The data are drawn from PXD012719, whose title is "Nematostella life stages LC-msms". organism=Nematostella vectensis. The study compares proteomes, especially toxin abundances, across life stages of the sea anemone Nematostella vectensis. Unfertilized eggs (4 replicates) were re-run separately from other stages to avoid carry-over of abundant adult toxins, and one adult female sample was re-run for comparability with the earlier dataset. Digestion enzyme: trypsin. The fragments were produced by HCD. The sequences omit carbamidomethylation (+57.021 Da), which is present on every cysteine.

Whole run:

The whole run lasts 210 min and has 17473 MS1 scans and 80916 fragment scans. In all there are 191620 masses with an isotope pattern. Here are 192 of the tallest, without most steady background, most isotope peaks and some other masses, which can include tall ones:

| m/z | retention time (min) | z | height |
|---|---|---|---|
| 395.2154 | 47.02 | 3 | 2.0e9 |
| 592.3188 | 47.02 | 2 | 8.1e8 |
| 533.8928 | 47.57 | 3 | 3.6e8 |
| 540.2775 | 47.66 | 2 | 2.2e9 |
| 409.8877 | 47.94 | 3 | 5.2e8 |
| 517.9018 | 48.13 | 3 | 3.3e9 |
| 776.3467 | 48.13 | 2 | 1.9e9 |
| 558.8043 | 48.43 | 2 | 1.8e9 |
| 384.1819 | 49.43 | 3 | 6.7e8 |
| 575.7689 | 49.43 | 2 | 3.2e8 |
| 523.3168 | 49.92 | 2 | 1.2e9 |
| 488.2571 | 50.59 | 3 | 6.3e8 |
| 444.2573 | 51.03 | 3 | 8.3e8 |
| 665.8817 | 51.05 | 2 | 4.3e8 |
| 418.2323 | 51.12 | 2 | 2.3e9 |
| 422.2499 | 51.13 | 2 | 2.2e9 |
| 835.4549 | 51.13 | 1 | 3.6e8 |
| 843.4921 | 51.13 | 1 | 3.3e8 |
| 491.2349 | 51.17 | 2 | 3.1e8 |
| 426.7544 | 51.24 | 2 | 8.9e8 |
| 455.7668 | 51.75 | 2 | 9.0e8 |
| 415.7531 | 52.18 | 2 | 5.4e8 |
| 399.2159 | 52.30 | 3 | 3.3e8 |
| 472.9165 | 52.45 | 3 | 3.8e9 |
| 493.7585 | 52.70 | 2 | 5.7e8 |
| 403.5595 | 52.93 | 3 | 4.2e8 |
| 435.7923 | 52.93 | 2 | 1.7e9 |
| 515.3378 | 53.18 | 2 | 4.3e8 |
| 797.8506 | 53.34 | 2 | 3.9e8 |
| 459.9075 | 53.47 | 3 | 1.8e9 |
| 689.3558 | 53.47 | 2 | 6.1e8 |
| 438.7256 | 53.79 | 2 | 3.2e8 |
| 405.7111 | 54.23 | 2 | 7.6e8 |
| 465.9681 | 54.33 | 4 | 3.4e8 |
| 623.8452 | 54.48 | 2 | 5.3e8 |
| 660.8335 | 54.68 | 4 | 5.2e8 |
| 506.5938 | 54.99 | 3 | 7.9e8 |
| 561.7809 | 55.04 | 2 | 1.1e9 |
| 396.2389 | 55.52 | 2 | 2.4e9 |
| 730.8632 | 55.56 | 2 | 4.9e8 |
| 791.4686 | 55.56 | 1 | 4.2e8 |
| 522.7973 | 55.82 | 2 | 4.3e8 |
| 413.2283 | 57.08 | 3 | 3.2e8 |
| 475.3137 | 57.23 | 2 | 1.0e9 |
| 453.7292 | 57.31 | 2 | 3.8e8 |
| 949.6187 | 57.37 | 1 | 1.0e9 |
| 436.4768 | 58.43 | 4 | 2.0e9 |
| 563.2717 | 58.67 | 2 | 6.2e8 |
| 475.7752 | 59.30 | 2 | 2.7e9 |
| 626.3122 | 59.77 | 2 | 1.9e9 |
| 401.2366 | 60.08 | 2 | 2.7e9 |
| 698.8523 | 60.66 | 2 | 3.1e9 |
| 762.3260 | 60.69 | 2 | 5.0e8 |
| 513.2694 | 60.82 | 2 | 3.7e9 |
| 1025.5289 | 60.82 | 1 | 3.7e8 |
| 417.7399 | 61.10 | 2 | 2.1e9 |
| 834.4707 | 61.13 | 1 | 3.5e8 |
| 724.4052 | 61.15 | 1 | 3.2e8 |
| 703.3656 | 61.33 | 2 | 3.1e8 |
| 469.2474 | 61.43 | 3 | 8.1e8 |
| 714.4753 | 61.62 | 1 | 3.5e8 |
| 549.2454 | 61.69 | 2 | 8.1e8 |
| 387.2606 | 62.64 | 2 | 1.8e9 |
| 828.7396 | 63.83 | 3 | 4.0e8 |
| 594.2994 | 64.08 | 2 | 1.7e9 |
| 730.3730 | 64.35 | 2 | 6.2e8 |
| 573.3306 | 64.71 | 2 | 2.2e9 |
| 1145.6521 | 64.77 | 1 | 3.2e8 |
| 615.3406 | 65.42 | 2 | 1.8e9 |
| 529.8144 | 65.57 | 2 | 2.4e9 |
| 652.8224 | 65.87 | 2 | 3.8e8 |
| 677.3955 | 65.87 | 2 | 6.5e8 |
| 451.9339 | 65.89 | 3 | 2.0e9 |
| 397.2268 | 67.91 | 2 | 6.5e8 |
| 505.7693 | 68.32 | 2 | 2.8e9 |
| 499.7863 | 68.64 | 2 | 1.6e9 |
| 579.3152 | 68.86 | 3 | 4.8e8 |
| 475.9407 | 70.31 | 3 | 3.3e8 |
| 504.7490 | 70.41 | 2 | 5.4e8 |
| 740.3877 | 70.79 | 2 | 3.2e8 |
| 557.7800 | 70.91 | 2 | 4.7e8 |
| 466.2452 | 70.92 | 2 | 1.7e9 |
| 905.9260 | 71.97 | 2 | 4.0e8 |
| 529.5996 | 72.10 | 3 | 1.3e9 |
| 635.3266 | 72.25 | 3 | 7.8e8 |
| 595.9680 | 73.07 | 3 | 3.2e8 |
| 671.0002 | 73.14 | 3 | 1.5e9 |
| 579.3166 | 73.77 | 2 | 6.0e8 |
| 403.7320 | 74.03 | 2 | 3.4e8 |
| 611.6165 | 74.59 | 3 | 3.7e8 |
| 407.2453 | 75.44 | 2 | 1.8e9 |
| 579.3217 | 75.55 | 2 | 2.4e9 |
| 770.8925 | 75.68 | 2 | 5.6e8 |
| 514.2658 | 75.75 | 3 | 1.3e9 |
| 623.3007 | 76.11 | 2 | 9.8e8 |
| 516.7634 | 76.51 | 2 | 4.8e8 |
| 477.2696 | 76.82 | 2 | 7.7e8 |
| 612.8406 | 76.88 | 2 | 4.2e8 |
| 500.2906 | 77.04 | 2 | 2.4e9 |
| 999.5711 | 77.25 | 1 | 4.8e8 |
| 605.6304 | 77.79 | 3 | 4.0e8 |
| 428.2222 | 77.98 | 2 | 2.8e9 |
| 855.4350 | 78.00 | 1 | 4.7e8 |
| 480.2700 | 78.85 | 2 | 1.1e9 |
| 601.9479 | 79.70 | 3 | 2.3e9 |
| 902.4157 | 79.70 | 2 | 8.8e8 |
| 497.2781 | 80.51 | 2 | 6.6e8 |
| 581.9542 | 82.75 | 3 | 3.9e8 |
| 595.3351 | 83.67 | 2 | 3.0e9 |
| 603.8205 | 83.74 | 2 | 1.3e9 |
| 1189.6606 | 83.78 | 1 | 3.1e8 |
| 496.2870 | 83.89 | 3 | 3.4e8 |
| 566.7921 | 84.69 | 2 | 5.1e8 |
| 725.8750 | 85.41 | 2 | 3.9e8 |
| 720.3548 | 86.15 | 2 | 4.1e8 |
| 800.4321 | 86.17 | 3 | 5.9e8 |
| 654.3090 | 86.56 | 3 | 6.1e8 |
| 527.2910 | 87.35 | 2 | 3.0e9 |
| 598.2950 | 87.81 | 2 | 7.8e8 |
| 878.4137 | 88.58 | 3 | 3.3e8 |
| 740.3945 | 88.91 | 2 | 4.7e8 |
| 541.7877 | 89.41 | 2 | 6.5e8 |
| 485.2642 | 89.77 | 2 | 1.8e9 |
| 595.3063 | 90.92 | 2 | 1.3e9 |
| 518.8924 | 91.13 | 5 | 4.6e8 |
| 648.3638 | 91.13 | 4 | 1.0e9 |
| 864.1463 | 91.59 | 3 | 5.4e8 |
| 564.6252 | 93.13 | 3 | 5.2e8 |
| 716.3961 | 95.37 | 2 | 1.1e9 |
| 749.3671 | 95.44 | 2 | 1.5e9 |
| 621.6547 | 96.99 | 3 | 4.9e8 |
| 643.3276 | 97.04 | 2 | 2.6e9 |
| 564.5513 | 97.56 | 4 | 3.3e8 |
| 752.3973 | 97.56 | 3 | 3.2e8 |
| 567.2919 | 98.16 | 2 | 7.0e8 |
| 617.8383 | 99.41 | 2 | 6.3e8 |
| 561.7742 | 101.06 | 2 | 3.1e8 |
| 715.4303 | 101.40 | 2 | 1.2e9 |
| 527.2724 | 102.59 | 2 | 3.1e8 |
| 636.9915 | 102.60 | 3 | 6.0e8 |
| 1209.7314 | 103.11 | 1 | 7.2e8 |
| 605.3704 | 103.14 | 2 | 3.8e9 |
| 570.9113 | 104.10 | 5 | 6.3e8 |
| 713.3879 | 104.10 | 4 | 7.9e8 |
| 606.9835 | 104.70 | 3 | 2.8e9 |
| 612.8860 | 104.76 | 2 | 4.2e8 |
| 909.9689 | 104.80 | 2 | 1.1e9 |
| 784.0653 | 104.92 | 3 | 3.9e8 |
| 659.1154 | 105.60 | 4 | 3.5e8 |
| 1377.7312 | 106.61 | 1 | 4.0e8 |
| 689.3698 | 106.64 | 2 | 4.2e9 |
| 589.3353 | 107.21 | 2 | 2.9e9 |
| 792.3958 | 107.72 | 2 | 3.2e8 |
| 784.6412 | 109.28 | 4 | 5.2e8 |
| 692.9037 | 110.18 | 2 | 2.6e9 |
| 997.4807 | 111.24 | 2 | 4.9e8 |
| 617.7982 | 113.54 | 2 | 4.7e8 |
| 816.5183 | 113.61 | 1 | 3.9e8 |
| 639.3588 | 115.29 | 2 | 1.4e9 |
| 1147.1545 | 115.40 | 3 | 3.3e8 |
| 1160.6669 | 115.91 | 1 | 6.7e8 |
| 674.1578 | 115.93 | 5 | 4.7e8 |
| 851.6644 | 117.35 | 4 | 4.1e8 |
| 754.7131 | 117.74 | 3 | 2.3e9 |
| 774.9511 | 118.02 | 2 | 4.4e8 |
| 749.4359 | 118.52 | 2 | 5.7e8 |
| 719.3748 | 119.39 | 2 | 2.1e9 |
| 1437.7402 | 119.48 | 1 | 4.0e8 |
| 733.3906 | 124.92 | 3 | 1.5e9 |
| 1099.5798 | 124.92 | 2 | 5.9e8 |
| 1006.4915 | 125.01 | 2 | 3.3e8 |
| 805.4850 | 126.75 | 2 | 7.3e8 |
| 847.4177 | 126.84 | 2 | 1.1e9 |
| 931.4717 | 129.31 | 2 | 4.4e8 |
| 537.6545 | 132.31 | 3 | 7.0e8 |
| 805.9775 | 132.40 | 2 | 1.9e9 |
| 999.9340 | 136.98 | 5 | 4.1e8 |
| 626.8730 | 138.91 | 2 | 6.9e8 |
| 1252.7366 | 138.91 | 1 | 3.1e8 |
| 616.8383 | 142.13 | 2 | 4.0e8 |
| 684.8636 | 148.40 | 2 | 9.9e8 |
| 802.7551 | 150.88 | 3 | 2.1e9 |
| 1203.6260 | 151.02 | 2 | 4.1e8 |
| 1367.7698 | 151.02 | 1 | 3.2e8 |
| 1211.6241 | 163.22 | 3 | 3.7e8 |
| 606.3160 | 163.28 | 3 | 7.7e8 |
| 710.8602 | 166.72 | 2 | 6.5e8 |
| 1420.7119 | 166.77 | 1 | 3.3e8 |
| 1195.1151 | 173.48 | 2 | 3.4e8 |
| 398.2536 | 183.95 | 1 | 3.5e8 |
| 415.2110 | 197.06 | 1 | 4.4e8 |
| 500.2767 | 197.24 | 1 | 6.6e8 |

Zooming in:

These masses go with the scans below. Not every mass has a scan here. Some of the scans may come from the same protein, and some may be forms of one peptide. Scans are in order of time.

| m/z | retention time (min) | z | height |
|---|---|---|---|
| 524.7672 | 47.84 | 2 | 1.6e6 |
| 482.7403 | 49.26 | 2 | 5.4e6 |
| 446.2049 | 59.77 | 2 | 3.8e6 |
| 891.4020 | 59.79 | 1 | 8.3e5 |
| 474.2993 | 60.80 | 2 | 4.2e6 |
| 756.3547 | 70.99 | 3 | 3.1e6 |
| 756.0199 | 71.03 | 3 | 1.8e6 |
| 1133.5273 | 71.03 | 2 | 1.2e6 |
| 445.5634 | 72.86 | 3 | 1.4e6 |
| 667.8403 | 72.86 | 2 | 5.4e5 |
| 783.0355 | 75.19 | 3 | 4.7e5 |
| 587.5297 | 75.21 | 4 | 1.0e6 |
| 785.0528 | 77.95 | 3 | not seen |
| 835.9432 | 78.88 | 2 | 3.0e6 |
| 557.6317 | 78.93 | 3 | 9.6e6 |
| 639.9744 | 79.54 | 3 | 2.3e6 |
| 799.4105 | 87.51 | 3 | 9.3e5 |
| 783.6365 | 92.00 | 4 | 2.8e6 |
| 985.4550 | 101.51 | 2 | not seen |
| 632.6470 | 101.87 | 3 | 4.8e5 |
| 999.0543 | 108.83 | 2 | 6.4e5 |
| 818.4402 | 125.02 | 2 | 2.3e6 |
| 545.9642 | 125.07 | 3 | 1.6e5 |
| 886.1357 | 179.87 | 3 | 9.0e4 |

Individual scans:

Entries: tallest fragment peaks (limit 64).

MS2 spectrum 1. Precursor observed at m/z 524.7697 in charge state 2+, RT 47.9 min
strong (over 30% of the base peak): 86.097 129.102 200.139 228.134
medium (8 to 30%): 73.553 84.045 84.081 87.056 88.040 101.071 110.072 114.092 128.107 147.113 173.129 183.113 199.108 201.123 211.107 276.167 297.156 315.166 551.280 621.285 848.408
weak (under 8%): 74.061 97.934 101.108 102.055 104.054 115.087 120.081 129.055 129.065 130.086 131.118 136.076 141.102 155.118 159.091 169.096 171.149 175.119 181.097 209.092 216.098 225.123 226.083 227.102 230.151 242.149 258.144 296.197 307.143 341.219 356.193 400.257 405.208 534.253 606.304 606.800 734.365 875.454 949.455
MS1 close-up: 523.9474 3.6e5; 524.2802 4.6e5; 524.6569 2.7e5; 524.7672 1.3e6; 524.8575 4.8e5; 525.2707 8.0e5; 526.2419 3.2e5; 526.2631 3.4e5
Peak labels:
imm L/I: 86.097
internal-NL: 228.134
internal-NL-CO: 200.139
y5: 621.285
a2: 173.129
b2-H2O: 183.113
b2: 201.123
y7: 848.408
imm N: 87.056
imm E-H2O: 84.045
y2: 276.167
b3-H2O: 297.156
b3: 315.166
y6: 734.365
internal-TN: 216.098
y4: 534.253
imm T: 74.061
imm E: 102.055
y1: 175.119
y8: 949.455
y3: 405.208
Plausible peptides:
#1 VTNLSEETR: high, 99%
Protein: Eukaryotic translation initiation factor 3 subunit G (v1g171563, A7SKE9)

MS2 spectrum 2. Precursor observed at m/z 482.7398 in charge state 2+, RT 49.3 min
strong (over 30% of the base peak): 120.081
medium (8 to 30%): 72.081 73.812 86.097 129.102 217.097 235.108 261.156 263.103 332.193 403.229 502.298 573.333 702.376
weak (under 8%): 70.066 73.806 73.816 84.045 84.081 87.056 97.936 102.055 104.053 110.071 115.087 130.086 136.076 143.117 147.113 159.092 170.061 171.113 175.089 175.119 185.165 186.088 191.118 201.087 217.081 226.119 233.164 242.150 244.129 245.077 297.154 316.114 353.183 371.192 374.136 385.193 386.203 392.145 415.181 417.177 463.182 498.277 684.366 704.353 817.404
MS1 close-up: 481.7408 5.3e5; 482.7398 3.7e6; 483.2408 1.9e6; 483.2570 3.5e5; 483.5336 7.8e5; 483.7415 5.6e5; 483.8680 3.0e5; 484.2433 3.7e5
Peak labels:
imm F: 120.081
b2: 263.103
a2: 235.108
y4: 403.229
y1-H2O: 129.102
y2: 261.156
y6: 573.333
y5: 502.298
y7: 702.376
imm V: 72.081
y3: 332.193
y8: 817.404
imm K-NH3: 84.081
internal-DEA: 316.114
y1: 147.113
internal-DE: 245.077
b4: 463.182
b3: 392.145
imm E: 102.055
y2-NH3: 244.129
internal-AVA: 242.150
internal-AV: 171.113
y1-NH3: 130.086
internal-EA: 201.087
imm E-H2O: 84.045
y4-NH3: 386.203
imm N: 87.056
internal-AV-CO: 143.117
internal-DEAV: 415.181
b3-H2O: 374.136
y7-H2O: 684.366
internal-DE-CO: 217.081
internal-AN: 186.088
internal-EAVA: 371.192
Plausible peptides:
#1 FDEAVAANK: high, 99%
Protein: Protein disulfide-isomerase (NEMVEDRAFT_v1g118540, A7SHH5)

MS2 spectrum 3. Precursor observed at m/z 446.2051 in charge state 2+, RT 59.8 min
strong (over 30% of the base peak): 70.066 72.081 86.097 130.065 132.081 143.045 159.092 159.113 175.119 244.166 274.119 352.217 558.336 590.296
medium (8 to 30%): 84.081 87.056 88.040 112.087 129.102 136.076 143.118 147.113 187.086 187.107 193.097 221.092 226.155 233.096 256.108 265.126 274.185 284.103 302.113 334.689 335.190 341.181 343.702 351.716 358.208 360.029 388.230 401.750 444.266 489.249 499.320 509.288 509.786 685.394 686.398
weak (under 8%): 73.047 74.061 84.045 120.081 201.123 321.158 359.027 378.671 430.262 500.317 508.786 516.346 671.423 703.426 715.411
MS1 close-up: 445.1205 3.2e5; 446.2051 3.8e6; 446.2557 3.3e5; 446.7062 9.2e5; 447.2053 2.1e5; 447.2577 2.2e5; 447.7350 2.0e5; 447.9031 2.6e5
Peak labels:
a2: 274.119
y5: 590.296
y2: 244.166
imm W: 159.092
imm P: 70.066
b2-H2O: 284.103
b2: 302.113
y1-H2O: 129.102
y3: 358.208
y4: 489.249
imm K-NH3: 84.081
a1: 88.040
y2-H2O: 226.155
y1: 147.113
y3-NH3: 341.181
imm N: 87.056
imm T: 74.061
Plausible peptides:
#1 DWTMNPK: high, 98%
Protein: Non-haem dioxygenase N-terminal domain-containing protein (NEMVEDRAFT_v1g219987, A7SZI3)

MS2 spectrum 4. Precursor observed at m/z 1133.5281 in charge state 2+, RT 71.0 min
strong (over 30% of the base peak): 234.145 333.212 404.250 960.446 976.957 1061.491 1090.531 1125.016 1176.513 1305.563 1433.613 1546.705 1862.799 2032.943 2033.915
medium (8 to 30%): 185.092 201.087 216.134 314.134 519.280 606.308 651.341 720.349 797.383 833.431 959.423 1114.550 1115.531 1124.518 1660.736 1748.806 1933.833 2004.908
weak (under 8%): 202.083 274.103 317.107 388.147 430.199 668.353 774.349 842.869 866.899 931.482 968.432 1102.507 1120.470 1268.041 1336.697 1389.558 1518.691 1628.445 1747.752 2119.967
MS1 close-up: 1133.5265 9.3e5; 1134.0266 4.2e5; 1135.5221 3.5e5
Peak labels:
y2: 234.145
b10: 1176.513
y4: 404.250
parent-NH3^2+: 1125.016
b12: 1433.613
b16: 1862.799
b11: 1305.563
b18: 2032.943
b13: 1546.705
b8: 960.446
y10: 1090.531
y3: 333.212
y17^2+: 976.957
b9: 1061.491
parent-H2O^2+: 1124.518
y6: 606.308
y7: 720.349
b17: 1933.833
b2: 185.092
b14: 1660.736
y2-H2O: 216.134
y8: 833.431
y5: 519.280
internal-AE: 201.087
b7: 797.383
a18: 2004.908
b3: 314.134
internal-NSDA: 388.147
b19: 2119.967
internal-NSD: 317.107
b15: 1747.752
y17-NH3^2+: 968.432
internal-NS: 202.083
internal-SDA: 274.103
Plausible peptides:
#1 [Acetyl]-AAEPTREYTDEQLNSDAVSK: high, 99%
Protein: peptidylprolyl isomerase (NEMVEDRAFT_v1g129106, A7SRS8)

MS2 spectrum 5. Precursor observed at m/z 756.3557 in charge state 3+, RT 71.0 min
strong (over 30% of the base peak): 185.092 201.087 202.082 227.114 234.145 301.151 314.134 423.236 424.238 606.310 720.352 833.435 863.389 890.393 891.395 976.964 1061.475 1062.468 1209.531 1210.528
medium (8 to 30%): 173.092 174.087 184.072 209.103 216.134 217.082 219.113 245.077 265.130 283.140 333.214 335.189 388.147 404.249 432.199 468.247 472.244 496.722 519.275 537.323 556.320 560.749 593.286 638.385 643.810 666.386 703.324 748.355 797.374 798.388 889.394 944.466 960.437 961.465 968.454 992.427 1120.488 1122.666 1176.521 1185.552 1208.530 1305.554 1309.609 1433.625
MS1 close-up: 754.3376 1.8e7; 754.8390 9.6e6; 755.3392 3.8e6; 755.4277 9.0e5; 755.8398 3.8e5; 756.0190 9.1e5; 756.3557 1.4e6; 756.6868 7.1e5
Against scan 4, this peptide measures about 1.00 Da heavier. The peaks in common include that scan's y2, y3, y4, y5, y6, y7, y8 and y17^2+.
Peak labels:
y7: 720.352
y17^2+: 976.964
y2: 234.145
y8: 833.435
y6: 606.310
y17-NH3^2+: 968.454
y4: 404.249
y3: 333.214
internal-NSDA: 388.147
y9-NH3: 944.466
y5: 519.275
y7-NH3: 703.324
y2-H2O: 216.134
y9-H2O^2+: 472.244
Plausible peptides:
#1 [Carbamyl]-AAEPTREYTDEQLNSDAVSK: medium, 80%
Protein: peptidylprolyl isomerase (NEMVEDRAFT_v1g129106, A7SRS8), if the peptide is right

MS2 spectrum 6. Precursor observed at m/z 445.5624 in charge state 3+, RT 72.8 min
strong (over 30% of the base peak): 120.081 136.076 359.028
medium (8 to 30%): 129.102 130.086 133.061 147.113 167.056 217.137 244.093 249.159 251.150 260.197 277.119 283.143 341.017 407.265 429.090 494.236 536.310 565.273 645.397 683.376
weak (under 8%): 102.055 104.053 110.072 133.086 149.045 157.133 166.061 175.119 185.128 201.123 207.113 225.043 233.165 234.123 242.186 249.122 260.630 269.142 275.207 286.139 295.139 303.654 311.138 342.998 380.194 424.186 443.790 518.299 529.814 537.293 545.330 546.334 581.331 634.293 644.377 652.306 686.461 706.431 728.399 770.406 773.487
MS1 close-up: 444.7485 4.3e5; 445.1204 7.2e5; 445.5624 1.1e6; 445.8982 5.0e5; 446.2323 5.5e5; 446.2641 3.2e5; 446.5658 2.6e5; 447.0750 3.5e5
Peak labels:
imm F: 120.081
y1-H2O: 129.102
y1: 147.113
y5: 683.376
y1-NH3: 130.086
b2: 251.150
y4: 536.310
b5: 565.273
b4: 494.236
y2: 260.197
y3: 407.265
b5^2+: 283.143
internal-FEF: 424.186
imm H: 110.072
y4-H2O: 518.299
b3: 380.194
b6-H2O: 634.293
y6: 770.406
imm E: 102.055
y2-H2O: 242.186
b6: 652.306
Plausible peptides:
#1 LHENASFEFLK: high, 99%
Protein: peptidylprolyl isomerase (NEMVEDRAFT_v1g129106, A7SRS8)

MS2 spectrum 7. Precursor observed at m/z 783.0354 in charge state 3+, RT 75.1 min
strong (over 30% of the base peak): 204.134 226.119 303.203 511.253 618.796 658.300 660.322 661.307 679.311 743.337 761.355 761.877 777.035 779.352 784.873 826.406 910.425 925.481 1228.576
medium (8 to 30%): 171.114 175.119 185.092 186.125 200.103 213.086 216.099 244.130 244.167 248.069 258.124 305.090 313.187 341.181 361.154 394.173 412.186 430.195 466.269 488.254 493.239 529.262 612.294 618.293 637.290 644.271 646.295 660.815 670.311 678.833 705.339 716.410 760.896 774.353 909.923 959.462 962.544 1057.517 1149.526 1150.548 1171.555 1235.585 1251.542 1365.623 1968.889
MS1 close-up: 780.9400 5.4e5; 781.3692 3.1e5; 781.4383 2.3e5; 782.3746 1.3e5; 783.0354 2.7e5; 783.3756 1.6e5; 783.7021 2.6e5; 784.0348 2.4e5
Peak labels:
b14^2+: 761.355
y2: 204.134
y7: 826.406
b5-H2O: 511.253
parent-H2O^3+: 777.035
b7: 779.352
y14^2+: 784.873
y3: 303.203
y11: 1228.576
y8: 925.481
y12-NH3^2+: 670.311
y17^2+: 959.462
b4-H2O: 412.186
b12^2+: 646.295
internal-PDKGDM: 644.271
internal-PDK: 341.181
y12^2+: 678.833
y4: 466.269
y16^2+: 909.923
internal-PD-CO: 185.092
b5: 529.262
internal-PD: 213.086
b12-H2O^2+: 637.290
internal-SCL: 361.154
y10: 1171.555
b4: 430.195
internal-SC: 248.069
y2-H2O: 186.125
internal-DK: 244.130
Plausible peptides:
#1 EGDKVSYPDKGDMVSCLYVGK: high, 99%
Protein: peptidylprolyl isomerase (NEMVEDRAFT_v1g129106, A7SRS8)

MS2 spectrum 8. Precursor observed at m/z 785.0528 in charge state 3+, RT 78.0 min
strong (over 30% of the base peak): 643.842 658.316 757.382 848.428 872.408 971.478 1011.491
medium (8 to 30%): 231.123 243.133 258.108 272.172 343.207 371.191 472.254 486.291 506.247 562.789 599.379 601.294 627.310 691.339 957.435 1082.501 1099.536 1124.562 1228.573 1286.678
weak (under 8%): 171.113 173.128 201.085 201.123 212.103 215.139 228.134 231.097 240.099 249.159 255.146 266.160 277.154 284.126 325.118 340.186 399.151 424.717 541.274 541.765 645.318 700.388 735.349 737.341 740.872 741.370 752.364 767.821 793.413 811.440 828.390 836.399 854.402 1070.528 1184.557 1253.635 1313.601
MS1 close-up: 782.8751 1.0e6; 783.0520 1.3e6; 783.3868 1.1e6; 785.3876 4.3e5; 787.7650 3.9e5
Peak labels:
y8: 872.408
y6: 658.316
y7: 757.382
y9: 971.478
b9: 1011.491
b8: 848.428
b9^2+: 506.247
b10: 1124.562
y3: 343.207
y10: 1099.536
internal-LE: 243.133
b11^2+: 627.310
y11: 1228.573
y4: 472.254
y2: 272.172
b10^2+: 562.789
internal-EQ: 258.108
y5: 601.294
internal-LEQ: 371.191
b12^2+: 691.339
y10-NH3: 1082.501
internal-EQ-H2O: 240.099
internal-LE-CO: 215.139
y2-NH3: 255.146
b2: 266.160
b7: 735.349
internal-LY: 277.154
y8-H2O: 854.402
internal-LY-CO: 249.159
y10-H2O^2+: 541.274
b13^2+ isotope: 741.370
internal-QV: 228.134
internal-PDAD: 399.151
y10-NH3^2+: 541.765
b8^2+: 424.717
b13^2+: 740.872
internal-EA: 201.085
Plausible peptides:
#1 KHPDADALYLEQVDVGEEAPR at M+1: high, 99%
Protein: Tyrosine--tRNA ligase (NEMVEDRAFT_v1g217910, A7SV20)

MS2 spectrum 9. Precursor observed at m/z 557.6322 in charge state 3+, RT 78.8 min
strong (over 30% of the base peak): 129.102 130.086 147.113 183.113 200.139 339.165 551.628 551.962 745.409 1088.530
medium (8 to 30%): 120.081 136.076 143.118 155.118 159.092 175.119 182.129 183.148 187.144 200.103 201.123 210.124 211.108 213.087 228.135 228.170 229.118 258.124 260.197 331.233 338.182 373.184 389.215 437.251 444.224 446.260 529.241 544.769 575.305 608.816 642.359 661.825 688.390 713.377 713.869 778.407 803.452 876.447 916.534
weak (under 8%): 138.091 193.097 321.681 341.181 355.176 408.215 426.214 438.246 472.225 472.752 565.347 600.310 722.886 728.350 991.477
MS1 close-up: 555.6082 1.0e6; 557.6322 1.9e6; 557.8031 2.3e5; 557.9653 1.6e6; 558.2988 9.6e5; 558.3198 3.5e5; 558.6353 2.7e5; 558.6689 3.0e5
Peak labels:
y1-H2O: 129.102
parent-NH3^3+: 551.962
a2: 200.139
parent-H2O^3+: 551.628
y1: 147.113
y7: 745.409
b3-NH3: 339.165
y10: 1088.530
y1-NH3: 130.086
y13-NH3^2+: 713.869
y5: 575.305
b2-H2O: 210.124
y11^2+: 608.816
b2: 228.135
y3: 331.233
b3-H2O: 338.182
b7-NH3: 778.407
y2: 260.197
internal-PD: 213.087
b4-H2O: 437.251
y4: 446.260
b2-NH3: 211.108
y8: 876.447
y13-H2O^2+: 713.377
y10^2+: 544.769
b12-H2O^2+: 661.825
y6: 688.390
internal-VK: 228.170
b7-H2O^2+: 389.215
internal-KPD: 341.181
y9: 991.477
b5-H2O: 565.347
internal-KPDM: 472.225
Plausible peptides:
#1 QVQVKPDMGLEDALK: high, 99%
Protein: DJ-1/PfpI domain-containing protein (NEMVEDRAFT_v1g190290, A7SJ12)

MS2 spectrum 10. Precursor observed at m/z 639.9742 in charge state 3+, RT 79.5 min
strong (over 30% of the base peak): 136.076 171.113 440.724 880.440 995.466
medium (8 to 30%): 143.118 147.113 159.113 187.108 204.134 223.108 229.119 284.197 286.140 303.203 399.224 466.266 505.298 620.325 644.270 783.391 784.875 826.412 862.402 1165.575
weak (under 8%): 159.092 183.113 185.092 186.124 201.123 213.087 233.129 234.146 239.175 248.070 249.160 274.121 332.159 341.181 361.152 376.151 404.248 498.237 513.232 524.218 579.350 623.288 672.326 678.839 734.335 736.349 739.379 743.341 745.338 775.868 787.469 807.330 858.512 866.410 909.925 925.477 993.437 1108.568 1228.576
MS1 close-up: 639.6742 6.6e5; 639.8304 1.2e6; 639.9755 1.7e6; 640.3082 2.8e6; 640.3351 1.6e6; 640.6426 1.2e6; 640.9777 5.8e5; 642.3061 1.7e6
Compared with scan 7, this peptide measures about 429.18 Da lighter. Recurring here: scan 7's y3, y4, y7, y8, y11, y12^2+, y14^2+ and y16^2+.
Peak labels:
imm Y: 136.076
y7: 826.412
y2: 204.134
y14^2+: 784.875
y3: 303.203
y4: 466.266
a2: 159.113
b2: 187.108
b8: 862.402
internal-PDKGDM: 644.270
y1: 147.113
y6: 739.379
b9: 993.437
y15^2+: 866.410
internal-PDK: 341.181
y12^2+: 678.839
internal-YPD: 376.151
y5: 579.350
y8: 925.477
internal-SCL: 361.152
internal-PDKGD: 513.232
y11: 1228.576
y16^2+: 909.925
b3-H2O: 332.159
internal-SCLY: 524.218
y13^2+: 736.349
y14-H2O^2+: 775.868
y2-H2O: 186.124
Plausible peptides:
#1 VSYPDKGDMVSCLYVGK: high, 99%
Protein: peptidylprolyl isomerase (NEMVEDRAFT_v1g129106, A7SRS8)
Likely interfering peptide: LGLDPYDTTGVK [z=2] - b2 171.113, b3 284.197, b4 399.224, y4 404.248, y5 505.298, y6 620.325, y7 783.391, y8 880.440, y9 995.466, y11 1165.575

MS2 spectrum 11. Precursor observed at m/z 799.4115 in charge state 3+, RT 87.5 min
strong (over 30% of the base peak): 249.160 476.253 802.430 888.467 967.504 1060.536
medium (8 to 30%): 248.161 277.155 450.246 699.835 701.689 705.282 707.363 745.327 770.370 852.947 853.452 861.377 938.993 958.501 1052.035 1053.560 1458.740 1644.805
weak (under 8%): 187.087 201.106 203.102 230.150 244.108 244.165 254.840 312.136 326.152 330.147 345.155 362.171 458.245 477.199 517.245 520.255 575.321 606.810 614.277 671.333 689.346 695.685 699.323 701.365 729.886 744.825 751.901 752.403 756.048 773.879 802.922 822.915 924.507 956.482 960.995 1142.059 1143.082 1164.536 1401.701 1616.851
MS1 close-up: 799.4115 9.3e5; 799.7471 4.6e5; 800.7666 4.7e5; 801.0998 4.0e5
Peak labels:
y4: 476.253
a2: 249.160
y18^2+: 967.504
y19^2+: 1060.536
y14^2+: 802.430
y16^2+: 888.467
y15^2+ isotope: 853.452
y2: 248.161
b2: 277.155
y15^2+: 852.947
y19^3+: 707.363
y17^2+: 938.993
y19-NH3^2+: 1052.035
y18-H2O^2+: 958.501
y8: 956.482
y20^2+: 1142.059
b12^2+: 671.333
y5: 575.321
b17^2+: 960.995
y13^2+ isotope: 752.403
b4: 520.255
internal-PMT: 330.147
y2-H2O: 230.150
y13^2+: 751.901
y4-H2O: 458.245
y3-NH3: 362.171
internal-TT: 203.102
internal-WGT: 345.155
internal-PMT-H2O: 312.136
internal-WG: 244.108
Plausible peptides:
#1 LYWGTATTGRPHVAYFVPMTK: high, 99%
Protein: Tyrosine--tRNA ligase (NEMVEDRAFT_v1g217910, A7SV20)

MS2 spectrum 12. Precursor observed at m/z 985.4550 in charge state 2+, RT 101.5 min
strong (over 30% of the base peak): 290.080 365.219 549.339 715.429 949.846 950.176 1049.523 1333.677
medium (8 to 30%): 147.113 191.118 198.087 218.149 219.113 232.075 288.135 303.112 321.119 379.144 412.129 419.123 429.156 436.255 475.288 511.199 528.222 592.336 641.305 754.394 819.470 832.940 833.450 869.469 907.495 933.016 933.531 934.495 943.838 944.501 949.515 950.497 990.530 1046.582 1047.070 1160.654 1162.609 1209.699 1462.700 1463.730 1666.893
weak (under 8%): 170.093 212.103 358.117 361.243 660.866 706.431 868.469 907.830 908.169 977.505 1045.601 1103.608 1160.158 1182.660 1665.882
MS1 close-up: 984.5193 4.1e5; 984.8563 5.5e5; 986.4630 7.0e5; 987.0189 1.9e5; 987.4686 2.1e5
Peak labels:
y10: 1049.523
y3: 365.219
y13: 1333.677
y5: 549.339
y4: 436.255
y2: 218.149
b3: 379.144
y1: 147.113
a2: 191.118
y11: 1162.609
internal-CEE: 419.123
y9: 934.495
b2: 219.113
y14: 1462.700
y8: 819.470
Plausible peptides:
#1 AFCEEGNIDDNGVLAFAK: high, 99%
Protein: Tyrosine--tRNA ligase (NEMVEDRAFT_v1g217910, A7SV20)

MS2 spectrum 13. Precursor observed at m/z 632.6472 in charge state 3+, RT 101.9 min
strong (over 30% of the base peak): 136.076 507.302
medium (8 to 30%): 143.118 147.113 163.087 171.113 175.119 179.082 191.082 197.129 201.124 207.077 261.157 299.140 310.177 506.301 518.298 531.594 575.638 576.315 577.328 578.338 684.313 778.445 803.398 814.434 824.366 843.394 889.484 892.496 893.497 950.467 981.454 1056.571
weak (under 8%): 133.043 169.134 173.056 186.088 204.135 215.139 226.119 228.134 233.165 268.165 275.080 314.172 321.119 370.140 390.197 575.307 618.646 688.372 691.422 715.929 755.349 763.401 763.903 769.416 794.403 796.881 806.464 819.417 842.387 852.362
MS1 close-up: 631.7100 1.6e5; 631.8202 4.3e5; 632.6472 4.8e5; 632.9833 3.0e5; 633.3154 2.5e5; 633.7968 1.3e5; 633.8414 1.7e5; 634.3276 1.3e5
Peak labels:
y1: 147.113
a1: 163.087
b1: 191.082
y2: 261.157
y13^3+: 531.594
y6: 778.445
y4: 518.298
b5: 684.313
y7-H2O: 889.484
b7-H2O: 824.366
b6: 755.349
y3: 390.197
b7: 842.387
y13^2+: 796.881
Plausible peptides:
#1 [Carbamyl]-FLHENASFEFLKENK: fairly high, 85%
Protein: peptidylprolyl isomerase (NEMVEDRAFT_v1g129106, A7SRS8)

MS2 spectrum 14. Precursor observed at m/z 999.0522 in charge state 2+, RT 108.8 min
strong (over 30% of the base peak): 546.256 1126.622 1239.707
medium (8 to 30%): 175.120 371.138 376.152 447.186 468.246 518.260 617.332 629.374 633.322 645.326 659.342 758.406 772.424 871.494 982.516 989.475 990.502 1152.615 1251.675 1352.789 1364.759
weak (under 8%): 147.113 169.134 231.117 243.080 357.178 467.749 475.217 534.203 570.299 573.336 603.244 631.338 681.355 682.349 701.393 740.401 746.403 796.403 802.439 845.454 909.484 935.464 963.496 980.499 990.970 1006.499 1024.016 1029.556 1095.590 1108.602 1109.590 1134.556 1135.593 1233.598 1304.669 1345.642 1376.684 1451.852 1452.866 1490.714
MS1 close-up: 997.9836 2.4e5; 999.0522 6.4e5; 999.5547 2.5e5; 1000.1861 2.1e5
Peak labels:
y12: 1126.622
b5: 546.256
y13: 1239.707
b6: 645.326
internal-PYDAVI: 659.342
y14: 1352.789
internal-PYDA: 447.186
b7: 758.406
internal-PYD: 376.152
a5: 518.260
a6: 617.332
b8: 871.494
b4: 475.217
y11: 1029.556
y15 isotope: 1452.866
y8: 802.439
b7-H2O: 740.401
y12-NH3: 1109.590
y12-H2O: 1108.602
y5: 573.336
y15: 1451.852
y7: 701.393
a2: 169.134
y1: 147.113
Plausible peptides:
#1 VPYDAVILPGGLTGAQNLAK: fairly high, 90%
Protein: DJ-1/PfpI domain-containing protein (NEMVEDRAFT_v1g190290, A7SJ12)

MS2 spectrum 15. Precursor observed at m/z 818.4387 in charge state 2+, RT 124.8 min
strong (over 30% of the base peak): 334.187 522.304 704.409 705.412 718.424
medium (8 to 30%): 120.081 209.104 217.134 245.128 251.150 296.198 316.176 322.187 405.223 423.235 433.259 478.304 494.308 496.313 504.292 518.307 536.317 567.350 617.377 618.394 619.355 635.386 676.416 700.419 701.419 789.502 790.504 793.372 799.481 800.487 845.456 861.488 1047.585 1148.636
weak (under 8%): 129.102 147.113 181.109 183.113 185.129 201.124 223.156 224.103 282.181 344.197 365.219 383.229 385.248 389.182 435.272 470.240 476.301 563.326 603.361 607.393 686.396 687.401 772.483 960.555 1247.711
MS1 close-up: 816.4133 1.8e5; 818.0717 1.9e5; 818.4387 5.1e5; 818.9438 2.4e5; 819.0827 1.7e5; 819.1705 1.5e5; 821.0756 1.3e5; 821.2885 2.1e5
Peak labels:
y11: 1148.636
y8: 861.488
y10: 1047.585
imm F: 120.081
y12: 1247.711
y1-H2O: 129.102
y9: 960.555
b4: 389.182
b3-H2O: 224.103
y5: 563.326
y1: 147.113
b5-H2O: 470.240
Plausible peptides:
#1 GSPFVTSVGQITAMLK: fairly high, 90%
Protein: Tyrosine--tRNA ligase (NEMVEDRAFT_v1g217910, A7SV20)

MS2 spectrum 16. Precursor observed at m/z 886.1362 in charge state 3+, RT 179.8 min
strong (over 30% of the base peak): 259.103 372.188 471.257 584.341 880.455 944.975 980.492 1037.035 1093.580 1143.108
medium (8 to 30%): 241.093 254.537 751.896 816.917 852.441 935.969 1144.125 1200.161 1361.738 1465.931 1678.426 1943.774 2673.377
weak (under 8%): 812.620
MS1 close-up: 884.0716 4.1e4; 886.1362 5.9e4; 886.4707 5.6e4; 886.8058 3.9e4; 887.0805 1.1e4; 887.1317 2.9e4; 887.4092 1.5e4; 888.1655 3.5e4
Peak labels:
b4: 372.188
y18^2+: 980.492
y16^2+: 880.455
y20^2+: 1093.580
b5: 471.257
y19^2+: 1037.035
b3: 259.103
y17^2+: 944.975
b6: 584.341
y21^2+: 1143.108
b3-H2O: 241.093
y17-H2O^2+: 935.969
y13^2+: 751.896
Plausible peptides:
#1 [Carbamyl]-GSALVILAEGAEEMEAVITADVLRR: low, 40%
Protein: DJ-1/PfpI domain-containing protein (NEMVEDRAFT_v1g190290, A7SJ12), if the peptide is right

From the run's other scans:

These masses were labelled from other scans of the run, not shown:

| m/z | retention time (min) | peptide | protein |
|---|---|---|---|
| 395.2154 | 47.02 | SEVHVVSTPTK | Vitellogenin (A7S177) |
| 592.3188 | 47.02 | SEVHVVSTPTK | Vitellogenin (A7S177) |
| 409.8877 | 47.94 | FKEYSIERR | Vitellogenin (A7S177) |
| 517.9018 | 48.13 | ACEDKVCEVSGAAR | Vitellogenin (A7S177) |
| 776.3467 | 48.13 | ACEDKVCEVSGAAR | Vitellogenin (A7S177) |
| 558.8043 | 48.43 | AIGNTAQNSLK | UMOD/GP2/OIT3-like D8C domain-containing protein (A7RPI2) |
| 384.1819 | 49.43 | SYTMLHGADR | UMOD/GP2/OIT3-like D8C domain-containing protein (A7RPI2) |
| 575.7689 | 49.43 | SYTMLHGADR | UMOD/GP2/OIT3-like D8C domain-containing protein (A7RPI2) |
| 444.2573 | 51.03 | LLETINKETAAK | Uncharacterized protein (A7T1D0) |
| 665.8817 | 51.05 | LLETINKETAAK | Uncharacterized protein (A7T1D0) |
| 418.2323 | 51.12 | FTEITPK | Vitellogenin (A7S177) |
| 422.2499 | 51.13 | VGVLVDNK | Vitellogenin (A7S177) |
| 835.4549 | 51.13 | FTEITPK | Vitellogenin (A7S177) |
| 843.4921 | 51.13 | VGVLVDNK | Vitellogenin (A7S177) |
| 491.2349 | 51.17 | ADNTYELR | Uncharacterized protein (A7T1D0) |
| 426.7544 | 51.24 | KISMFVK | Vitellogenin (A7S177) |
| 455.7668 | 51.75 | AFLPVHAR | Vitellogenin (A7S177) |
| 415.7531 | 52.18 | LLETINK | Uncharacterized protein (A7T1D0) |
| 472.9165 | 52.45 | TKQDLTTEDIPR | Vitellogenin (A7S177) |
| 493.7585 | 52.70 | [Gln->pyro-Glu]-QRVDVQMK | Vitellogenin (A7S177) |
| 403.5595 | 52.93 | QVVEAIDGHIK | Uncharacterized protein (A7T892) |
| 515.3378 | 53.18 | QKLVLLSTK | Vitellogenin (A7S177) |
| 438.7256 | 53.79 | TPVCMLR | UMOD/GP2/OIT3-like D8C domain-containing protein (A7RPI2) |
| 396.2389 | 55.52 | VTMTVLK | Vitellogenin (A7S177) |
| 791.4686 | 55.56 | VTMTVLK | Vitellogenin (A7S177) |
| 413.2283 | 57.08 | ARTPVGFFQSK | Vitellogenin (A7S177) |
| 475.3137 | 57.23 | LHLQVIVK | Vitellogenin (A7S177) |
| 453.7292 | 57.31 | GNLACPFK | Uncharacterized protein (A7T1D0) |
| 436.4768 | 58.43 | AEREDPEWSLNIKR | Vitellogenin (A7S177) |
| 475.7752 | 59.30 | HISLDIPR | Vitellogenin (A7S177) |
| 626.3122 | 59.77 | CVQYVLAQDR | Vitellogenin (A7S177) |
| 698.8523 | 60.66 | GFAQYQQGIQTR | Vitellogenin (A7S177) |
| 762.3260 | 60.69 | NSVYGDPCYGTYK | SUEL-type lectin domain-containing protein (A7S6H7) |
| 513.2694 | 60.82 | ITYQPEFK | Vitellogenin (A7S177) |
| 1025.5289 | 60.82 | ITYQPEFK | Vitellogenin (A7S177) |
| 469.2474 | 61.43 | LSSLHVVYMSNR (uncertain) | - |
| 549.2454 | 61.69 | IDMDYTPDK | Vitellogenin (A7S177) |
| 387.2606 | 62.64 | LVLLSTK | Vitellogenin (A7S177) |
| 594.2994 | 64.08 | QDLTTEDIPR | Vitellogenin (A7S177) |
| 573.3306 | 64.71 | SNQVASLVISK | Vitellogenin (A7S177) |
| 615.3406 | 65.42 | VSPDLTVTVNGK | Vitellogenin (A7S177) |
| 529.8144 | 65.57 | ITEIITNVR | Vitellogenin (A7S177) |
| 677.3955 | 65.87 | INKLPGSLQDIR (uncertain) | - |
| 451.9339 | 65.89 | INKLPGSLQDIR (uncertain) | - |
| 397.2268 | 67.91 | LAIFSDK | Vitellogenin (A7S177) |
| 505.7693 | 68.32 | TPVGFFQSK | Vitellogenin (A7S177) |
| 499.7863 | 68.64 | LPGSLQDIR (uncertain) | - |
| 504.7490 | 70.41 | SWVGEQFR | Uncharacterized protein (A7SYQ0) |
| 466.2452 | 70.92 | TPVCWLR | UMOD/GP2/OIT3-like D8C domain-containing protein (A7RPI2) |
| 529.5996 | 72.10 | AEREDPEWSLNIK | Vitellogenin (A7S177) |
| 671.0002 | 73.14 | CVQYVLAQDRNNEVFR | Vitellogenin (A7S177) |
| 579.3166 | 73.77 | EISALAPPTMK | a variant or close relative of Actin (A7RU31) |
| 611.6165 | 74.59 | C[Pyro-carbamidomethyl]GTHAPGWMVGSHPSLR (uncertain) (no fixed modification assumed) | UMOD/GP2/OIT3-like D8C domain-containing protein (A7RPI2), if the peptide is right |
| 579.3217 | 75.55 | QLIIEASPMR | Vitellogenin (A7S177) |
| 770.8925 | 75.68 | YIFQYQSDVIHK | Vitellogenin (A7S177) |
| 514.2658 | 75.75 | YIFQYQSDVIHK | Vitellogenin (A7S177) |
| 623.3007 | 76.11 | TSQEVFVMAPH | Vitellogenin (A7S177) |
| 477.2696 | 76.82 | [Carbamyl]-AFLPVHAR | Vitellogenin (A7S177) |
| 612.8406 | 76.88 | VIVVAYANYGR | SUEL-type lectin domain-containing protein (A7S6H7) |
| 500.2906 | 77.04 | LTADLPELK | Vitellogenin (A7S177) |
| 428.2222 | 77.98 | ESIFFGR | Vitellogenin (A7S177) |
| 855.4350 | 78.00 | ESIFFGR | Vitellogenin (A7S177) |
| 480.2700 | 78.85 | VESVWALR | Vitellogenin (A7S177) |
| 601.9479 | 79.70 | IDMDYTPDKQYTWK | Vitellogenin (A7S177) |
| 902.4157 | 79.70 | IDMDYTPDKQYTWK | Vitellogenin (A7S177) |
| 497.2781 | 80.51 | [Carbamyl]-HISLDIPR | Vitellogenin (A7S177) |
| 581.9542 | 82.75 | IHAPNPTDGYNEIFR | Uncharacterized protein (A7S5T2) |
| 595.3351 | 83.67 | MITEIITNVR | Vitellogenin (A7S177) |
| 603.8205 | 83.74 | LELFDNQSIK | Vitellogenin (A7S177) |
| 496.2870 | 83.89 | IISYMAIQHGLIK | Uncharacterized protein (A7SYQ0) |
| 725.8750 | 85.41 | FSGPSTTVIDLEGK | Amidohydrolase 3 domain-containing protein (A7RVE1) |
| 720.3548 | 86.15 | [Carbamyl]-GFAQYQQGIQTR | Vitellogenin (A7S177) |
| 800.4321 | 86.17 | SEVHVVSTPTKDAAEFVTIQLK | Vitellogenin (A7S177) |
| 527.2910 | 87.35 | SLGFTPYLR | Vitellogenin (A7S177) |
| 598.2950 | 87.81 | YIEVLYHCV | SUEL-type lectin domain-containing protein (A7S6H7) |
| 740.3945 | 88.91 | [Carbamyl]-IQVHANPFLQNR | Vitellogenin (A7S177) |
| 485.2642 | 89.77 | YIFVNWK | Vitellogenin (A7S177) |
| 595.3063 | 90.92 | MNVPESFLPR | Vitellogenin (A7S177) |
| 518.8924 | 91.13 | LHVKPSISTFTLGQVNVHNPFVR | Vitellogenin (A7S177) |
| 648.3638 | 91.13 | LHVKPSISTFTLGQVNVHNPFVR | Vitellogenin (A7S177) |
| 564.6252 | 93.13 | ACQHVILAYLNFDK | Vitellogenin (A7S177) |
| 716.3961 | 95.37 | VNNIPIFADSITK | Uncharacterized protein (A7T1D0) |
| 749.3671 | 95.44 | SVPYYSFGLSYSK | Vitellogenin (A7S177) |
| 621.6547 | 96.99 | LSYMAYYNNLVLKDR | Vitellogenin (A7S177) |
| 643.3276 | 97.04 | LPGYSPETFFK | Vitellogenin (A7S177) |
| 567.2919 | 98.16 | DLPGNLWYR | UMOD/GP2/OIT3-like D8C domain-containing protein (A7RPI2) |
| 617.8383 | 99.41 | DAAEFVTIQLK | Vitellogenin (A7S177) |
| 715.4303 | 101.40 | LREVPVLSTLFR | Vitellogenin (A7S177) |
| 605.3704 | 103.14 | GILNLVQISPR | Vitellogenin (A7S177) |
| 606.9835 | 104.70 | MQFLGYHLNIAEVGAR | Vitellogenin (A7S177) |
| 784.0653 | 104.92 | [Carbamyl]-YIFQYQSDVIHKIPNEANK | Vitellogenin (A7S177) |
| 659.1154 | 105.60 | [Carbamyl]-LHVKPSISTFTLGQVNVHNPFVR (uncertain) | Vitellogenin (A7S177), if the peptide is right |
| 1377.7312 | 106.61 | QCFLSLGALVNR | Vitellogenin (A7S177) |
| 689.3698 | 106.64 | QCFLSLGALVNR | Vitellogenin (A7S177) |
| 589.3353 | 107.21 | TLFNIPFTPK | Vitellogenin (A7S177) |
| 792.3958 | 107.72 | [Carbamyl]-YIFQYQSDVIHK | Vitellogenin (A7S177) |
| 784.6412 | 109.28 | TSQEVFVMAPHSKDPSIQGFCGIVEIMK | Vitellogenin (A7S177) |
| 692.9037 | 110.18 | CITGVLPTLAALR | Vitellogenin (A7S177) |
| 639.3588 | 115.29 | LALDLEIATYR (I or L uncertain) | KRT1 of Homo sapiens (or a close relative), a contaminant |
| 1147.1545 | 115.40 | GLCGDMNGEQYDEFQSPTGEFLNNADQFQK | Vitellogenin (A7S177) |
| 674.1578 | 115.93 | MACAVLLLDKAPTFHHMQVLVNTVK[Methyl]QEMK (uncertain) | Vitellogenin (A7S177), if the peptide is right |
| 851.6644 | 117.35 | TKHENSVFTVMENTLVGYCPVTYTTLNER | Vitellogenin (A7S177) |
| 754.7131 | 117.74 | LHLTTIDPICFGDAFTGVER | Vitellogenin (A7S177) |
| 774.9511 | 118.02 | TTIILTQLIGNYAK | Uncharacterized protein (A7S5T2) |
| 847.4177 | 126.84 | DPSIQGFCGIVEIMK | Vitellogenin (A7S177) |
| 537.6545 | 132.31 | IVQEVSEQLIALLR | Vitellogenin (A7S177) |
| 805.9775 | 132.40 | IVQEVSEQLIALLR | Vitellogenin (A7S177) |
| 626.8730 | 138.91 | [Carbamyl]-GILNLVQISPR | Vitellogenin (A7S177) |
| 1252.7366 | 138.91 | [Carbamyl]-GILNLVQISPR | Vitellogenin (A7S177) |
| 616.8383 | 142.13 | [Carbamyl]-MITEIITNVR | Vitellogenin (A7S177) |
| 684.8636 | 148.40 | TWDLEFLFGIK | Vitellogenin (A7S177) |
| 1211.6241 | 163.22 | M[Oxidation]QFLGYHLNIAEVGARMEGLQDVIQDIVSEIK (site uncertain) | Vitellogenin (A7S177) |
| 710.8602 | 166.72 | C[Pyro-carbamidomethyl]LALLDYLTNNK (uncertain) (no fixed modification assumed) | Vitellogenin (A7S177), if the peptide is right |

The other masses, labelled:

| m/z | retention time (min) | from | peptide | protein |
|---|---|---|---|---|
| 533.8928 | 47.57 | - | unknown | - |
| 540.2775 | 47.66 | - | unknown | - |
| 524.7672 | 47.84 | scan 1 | VTNLSEETR | v1g171563 |
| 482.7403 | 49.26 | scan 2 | FDEAVAANK | Protein disulfide-isomerase (A7SHH5) |
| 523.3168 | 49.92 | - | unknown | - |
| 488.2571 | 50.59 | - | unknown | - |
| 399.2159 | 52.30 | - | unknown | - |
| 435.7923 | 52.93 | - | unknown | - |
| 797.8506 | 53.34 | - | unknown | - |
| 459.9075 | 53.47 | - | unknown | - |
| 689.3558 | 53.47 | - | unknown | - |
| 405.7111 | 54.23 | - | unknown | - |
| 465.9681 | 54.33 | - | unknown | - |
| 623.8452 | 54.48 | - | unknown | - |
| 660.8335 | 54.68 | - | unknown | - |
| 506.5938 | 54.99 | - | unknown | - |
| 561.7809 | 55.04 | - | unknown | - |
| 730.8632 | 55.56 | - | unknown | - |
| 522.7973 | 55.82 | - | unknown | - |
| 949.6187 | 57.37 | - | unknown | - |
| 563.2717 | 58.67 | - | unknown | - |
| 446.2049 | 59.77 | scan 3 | DWTMNPK | Non-haem dioxygenase N-terminal domain-containing protein (A7SZI3) |
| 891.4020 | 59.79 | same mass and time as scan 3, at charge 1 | DWTMNPK | Non-haem dioxygenase N-terminal domain-containing protein (A7SZI3) |
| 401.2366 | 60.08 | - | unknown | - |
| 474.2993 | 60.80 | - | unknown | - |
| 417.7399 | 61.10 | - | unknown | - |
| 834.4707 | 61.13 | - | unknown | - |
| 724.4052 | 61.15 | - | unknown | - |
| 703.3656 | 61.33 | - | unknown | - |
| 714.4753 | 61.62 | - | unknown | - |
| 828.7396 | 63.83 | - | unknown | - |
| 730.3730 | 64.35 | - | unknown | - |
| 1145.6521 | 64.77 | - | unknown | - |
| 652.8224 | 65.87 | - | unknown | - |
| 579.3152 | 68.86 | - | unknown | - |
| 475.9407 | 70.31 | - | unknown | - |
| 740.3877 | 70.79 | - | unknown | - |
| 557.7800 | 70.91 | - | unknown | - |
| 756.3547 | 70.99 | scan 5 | [Carbamyl]-AAEPTREYTDEQLNSDAVSK (uncertain) | peptidylprolyl isomerase (A7SRS8), if the peptide is right |
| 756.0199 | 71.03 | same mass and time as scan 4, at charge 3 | [Acetyl]-AAEPTREYTDEQLNSDAVSK | peptidylprolyl isomerase (A7SRS8) |
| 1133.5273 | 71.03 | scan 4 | [Acetyl]-AAEPTREYTDEQLNSDAVSK | peptidylprolyl isomerase (A7SRS8) |
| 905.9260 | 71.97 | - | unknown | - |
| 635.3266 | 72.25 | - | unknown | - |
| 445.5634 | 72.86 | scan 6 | LHENASFEFLK | peptidylprolyl isomerase (A7SRS8) |
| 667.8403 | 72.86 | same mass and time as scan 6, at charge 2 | LHENASFEFLK | peptidylprolyl isomerase (A7SRS8) |
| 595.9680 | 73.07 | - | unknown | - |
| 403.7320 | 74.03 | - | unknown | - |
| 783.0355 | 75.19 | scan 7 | EGDKVSYPDKGDMVSCLYVGK | peptidylprolyl isomerase (A7SRS8) |
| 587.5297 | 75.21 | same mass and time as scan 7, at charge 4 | EGDKVSYPDKGDMVSCLYVGK | peptidylprolyl isomerase (A7SRS8) |
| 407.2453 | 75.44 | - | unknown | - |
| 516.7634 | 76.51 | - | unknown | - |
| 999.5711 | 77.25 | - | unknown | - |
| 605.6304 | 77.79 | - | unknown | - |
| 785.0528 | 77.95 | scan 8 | KHPDADALYLEQVDVGEEAPR at M+1 | Tyrosine--tRNA ligase (A7SV20) |
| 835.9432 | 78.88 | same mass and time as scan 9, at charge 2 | QVQVKPDMGLEDALK | DJ-1/PfpI domain-containing protein (A7SJ12) |
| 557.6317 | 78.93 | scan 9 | QVQVKPDMGLEDALK | DJ-1/PfpI domain-containing protein (A7SJ12) |
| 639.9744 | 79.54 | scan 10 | VSYPDKGDMVSCLYVGK | peptidylprolyl isomerase (A7SRS8) |
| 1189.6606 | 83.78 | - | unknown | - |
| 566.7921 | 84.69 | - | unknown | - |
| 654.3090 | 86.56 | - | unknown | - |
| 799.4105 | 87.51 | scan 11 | LYWGTATTGRPHVAYFVPMTK | Tyrosine--tRNA ligase (A7SV20) |
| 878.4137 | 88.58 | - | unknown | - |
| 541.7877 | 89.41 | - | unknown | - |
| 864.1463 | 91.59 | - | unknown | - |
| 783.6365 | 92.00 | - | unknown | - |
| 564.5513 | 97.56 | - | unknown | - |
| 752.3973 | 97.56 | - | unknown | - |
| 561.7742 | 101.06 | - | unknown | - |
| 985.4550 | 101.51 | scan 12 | AFCEEGNIDDNGVLAFAK | Tyrosine--tRNA ligase (A7SV20) |
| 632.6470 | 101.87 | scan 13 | [Carbamyl]-FLHENASFEFLKENK | peptidylprolyl isomerase (A7SRS8) |
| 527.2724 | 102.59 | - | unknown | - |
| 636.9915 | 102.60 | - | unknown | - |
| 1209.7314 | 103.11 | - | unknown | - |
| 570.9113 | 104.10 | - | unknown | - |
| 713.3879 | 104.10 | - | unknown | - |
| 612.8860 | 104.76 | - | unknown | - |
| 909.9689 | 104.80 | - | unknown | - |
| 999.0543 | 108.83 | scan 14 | VPYDAVILPGGLTGAQNLAK | DJ-1/PfpI domain-containing protein (A7SJ12) |
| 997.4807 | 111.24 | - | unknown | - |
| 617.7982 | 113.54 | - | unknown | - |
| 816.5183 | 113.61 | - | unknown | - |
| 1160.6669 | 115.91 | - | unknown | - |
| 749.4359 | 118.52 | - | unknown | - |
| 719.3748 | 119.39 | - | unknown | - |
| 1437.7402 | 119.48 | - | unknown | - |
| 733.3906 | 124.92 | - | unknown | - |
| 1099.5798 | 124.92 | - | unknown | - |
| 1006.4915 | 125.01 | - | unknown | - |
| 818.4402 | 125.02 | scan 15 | GSPFVTSVGQITAMLK | Tyrosine--tRNA ligase (A7SV20) |
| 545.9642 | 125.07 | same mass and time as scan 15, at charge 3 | GSPFVTSVGQITAMLK | Tyrosine--tRNA ligase (A7SV20) |
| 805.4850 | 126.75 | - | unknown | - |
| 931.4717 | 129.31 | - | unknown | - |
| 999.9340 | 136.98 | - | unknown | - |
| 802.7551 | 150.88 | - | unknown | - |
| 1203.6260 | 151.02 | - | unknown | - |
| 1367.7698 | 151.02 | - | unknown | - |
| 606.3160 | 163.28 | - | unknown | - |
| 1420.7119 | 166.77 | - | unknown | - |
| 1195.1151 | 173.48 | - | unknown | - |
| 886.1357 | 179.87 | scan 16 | [Carbamyl]-GSALVILAEGAEEMEAVITADVLRR (only a guess) | DJ-1/PfpI domain-containing protein (A7SJ12), if the peptide is right |
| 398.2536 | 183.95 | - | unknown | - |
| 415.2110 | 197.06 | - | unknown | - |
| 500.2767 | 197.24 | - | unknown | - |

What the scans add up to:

- Scans 4, 6, 7, 10 and 13: 5 peptides of peptidylprolyl isomerase (NEMVEDRAFT_v1g129106, A7SRS8). These scans cover residues 2-21, 27-41 and 117-137 of its 226 residues. Scan 5 may belong here too.
- Scans 8, 11, 12 and 15: 4 peptides of Tyrosine--tRNA ligase (NEMVEDRAFT_v1g217910, A7SV20). These scans cover residues 43-63, 253-270, 388-408 and 520-535 of its 540 residues.
- Scans 9 and 14: 2 peptides of DJ-1/PfpI domain-containing protein (NEMVEDRAFT_v1g190290, A7SJ12). These scans cover residues 52-66 and 68-87 of its 192 residues. Scan 16 may belong here too.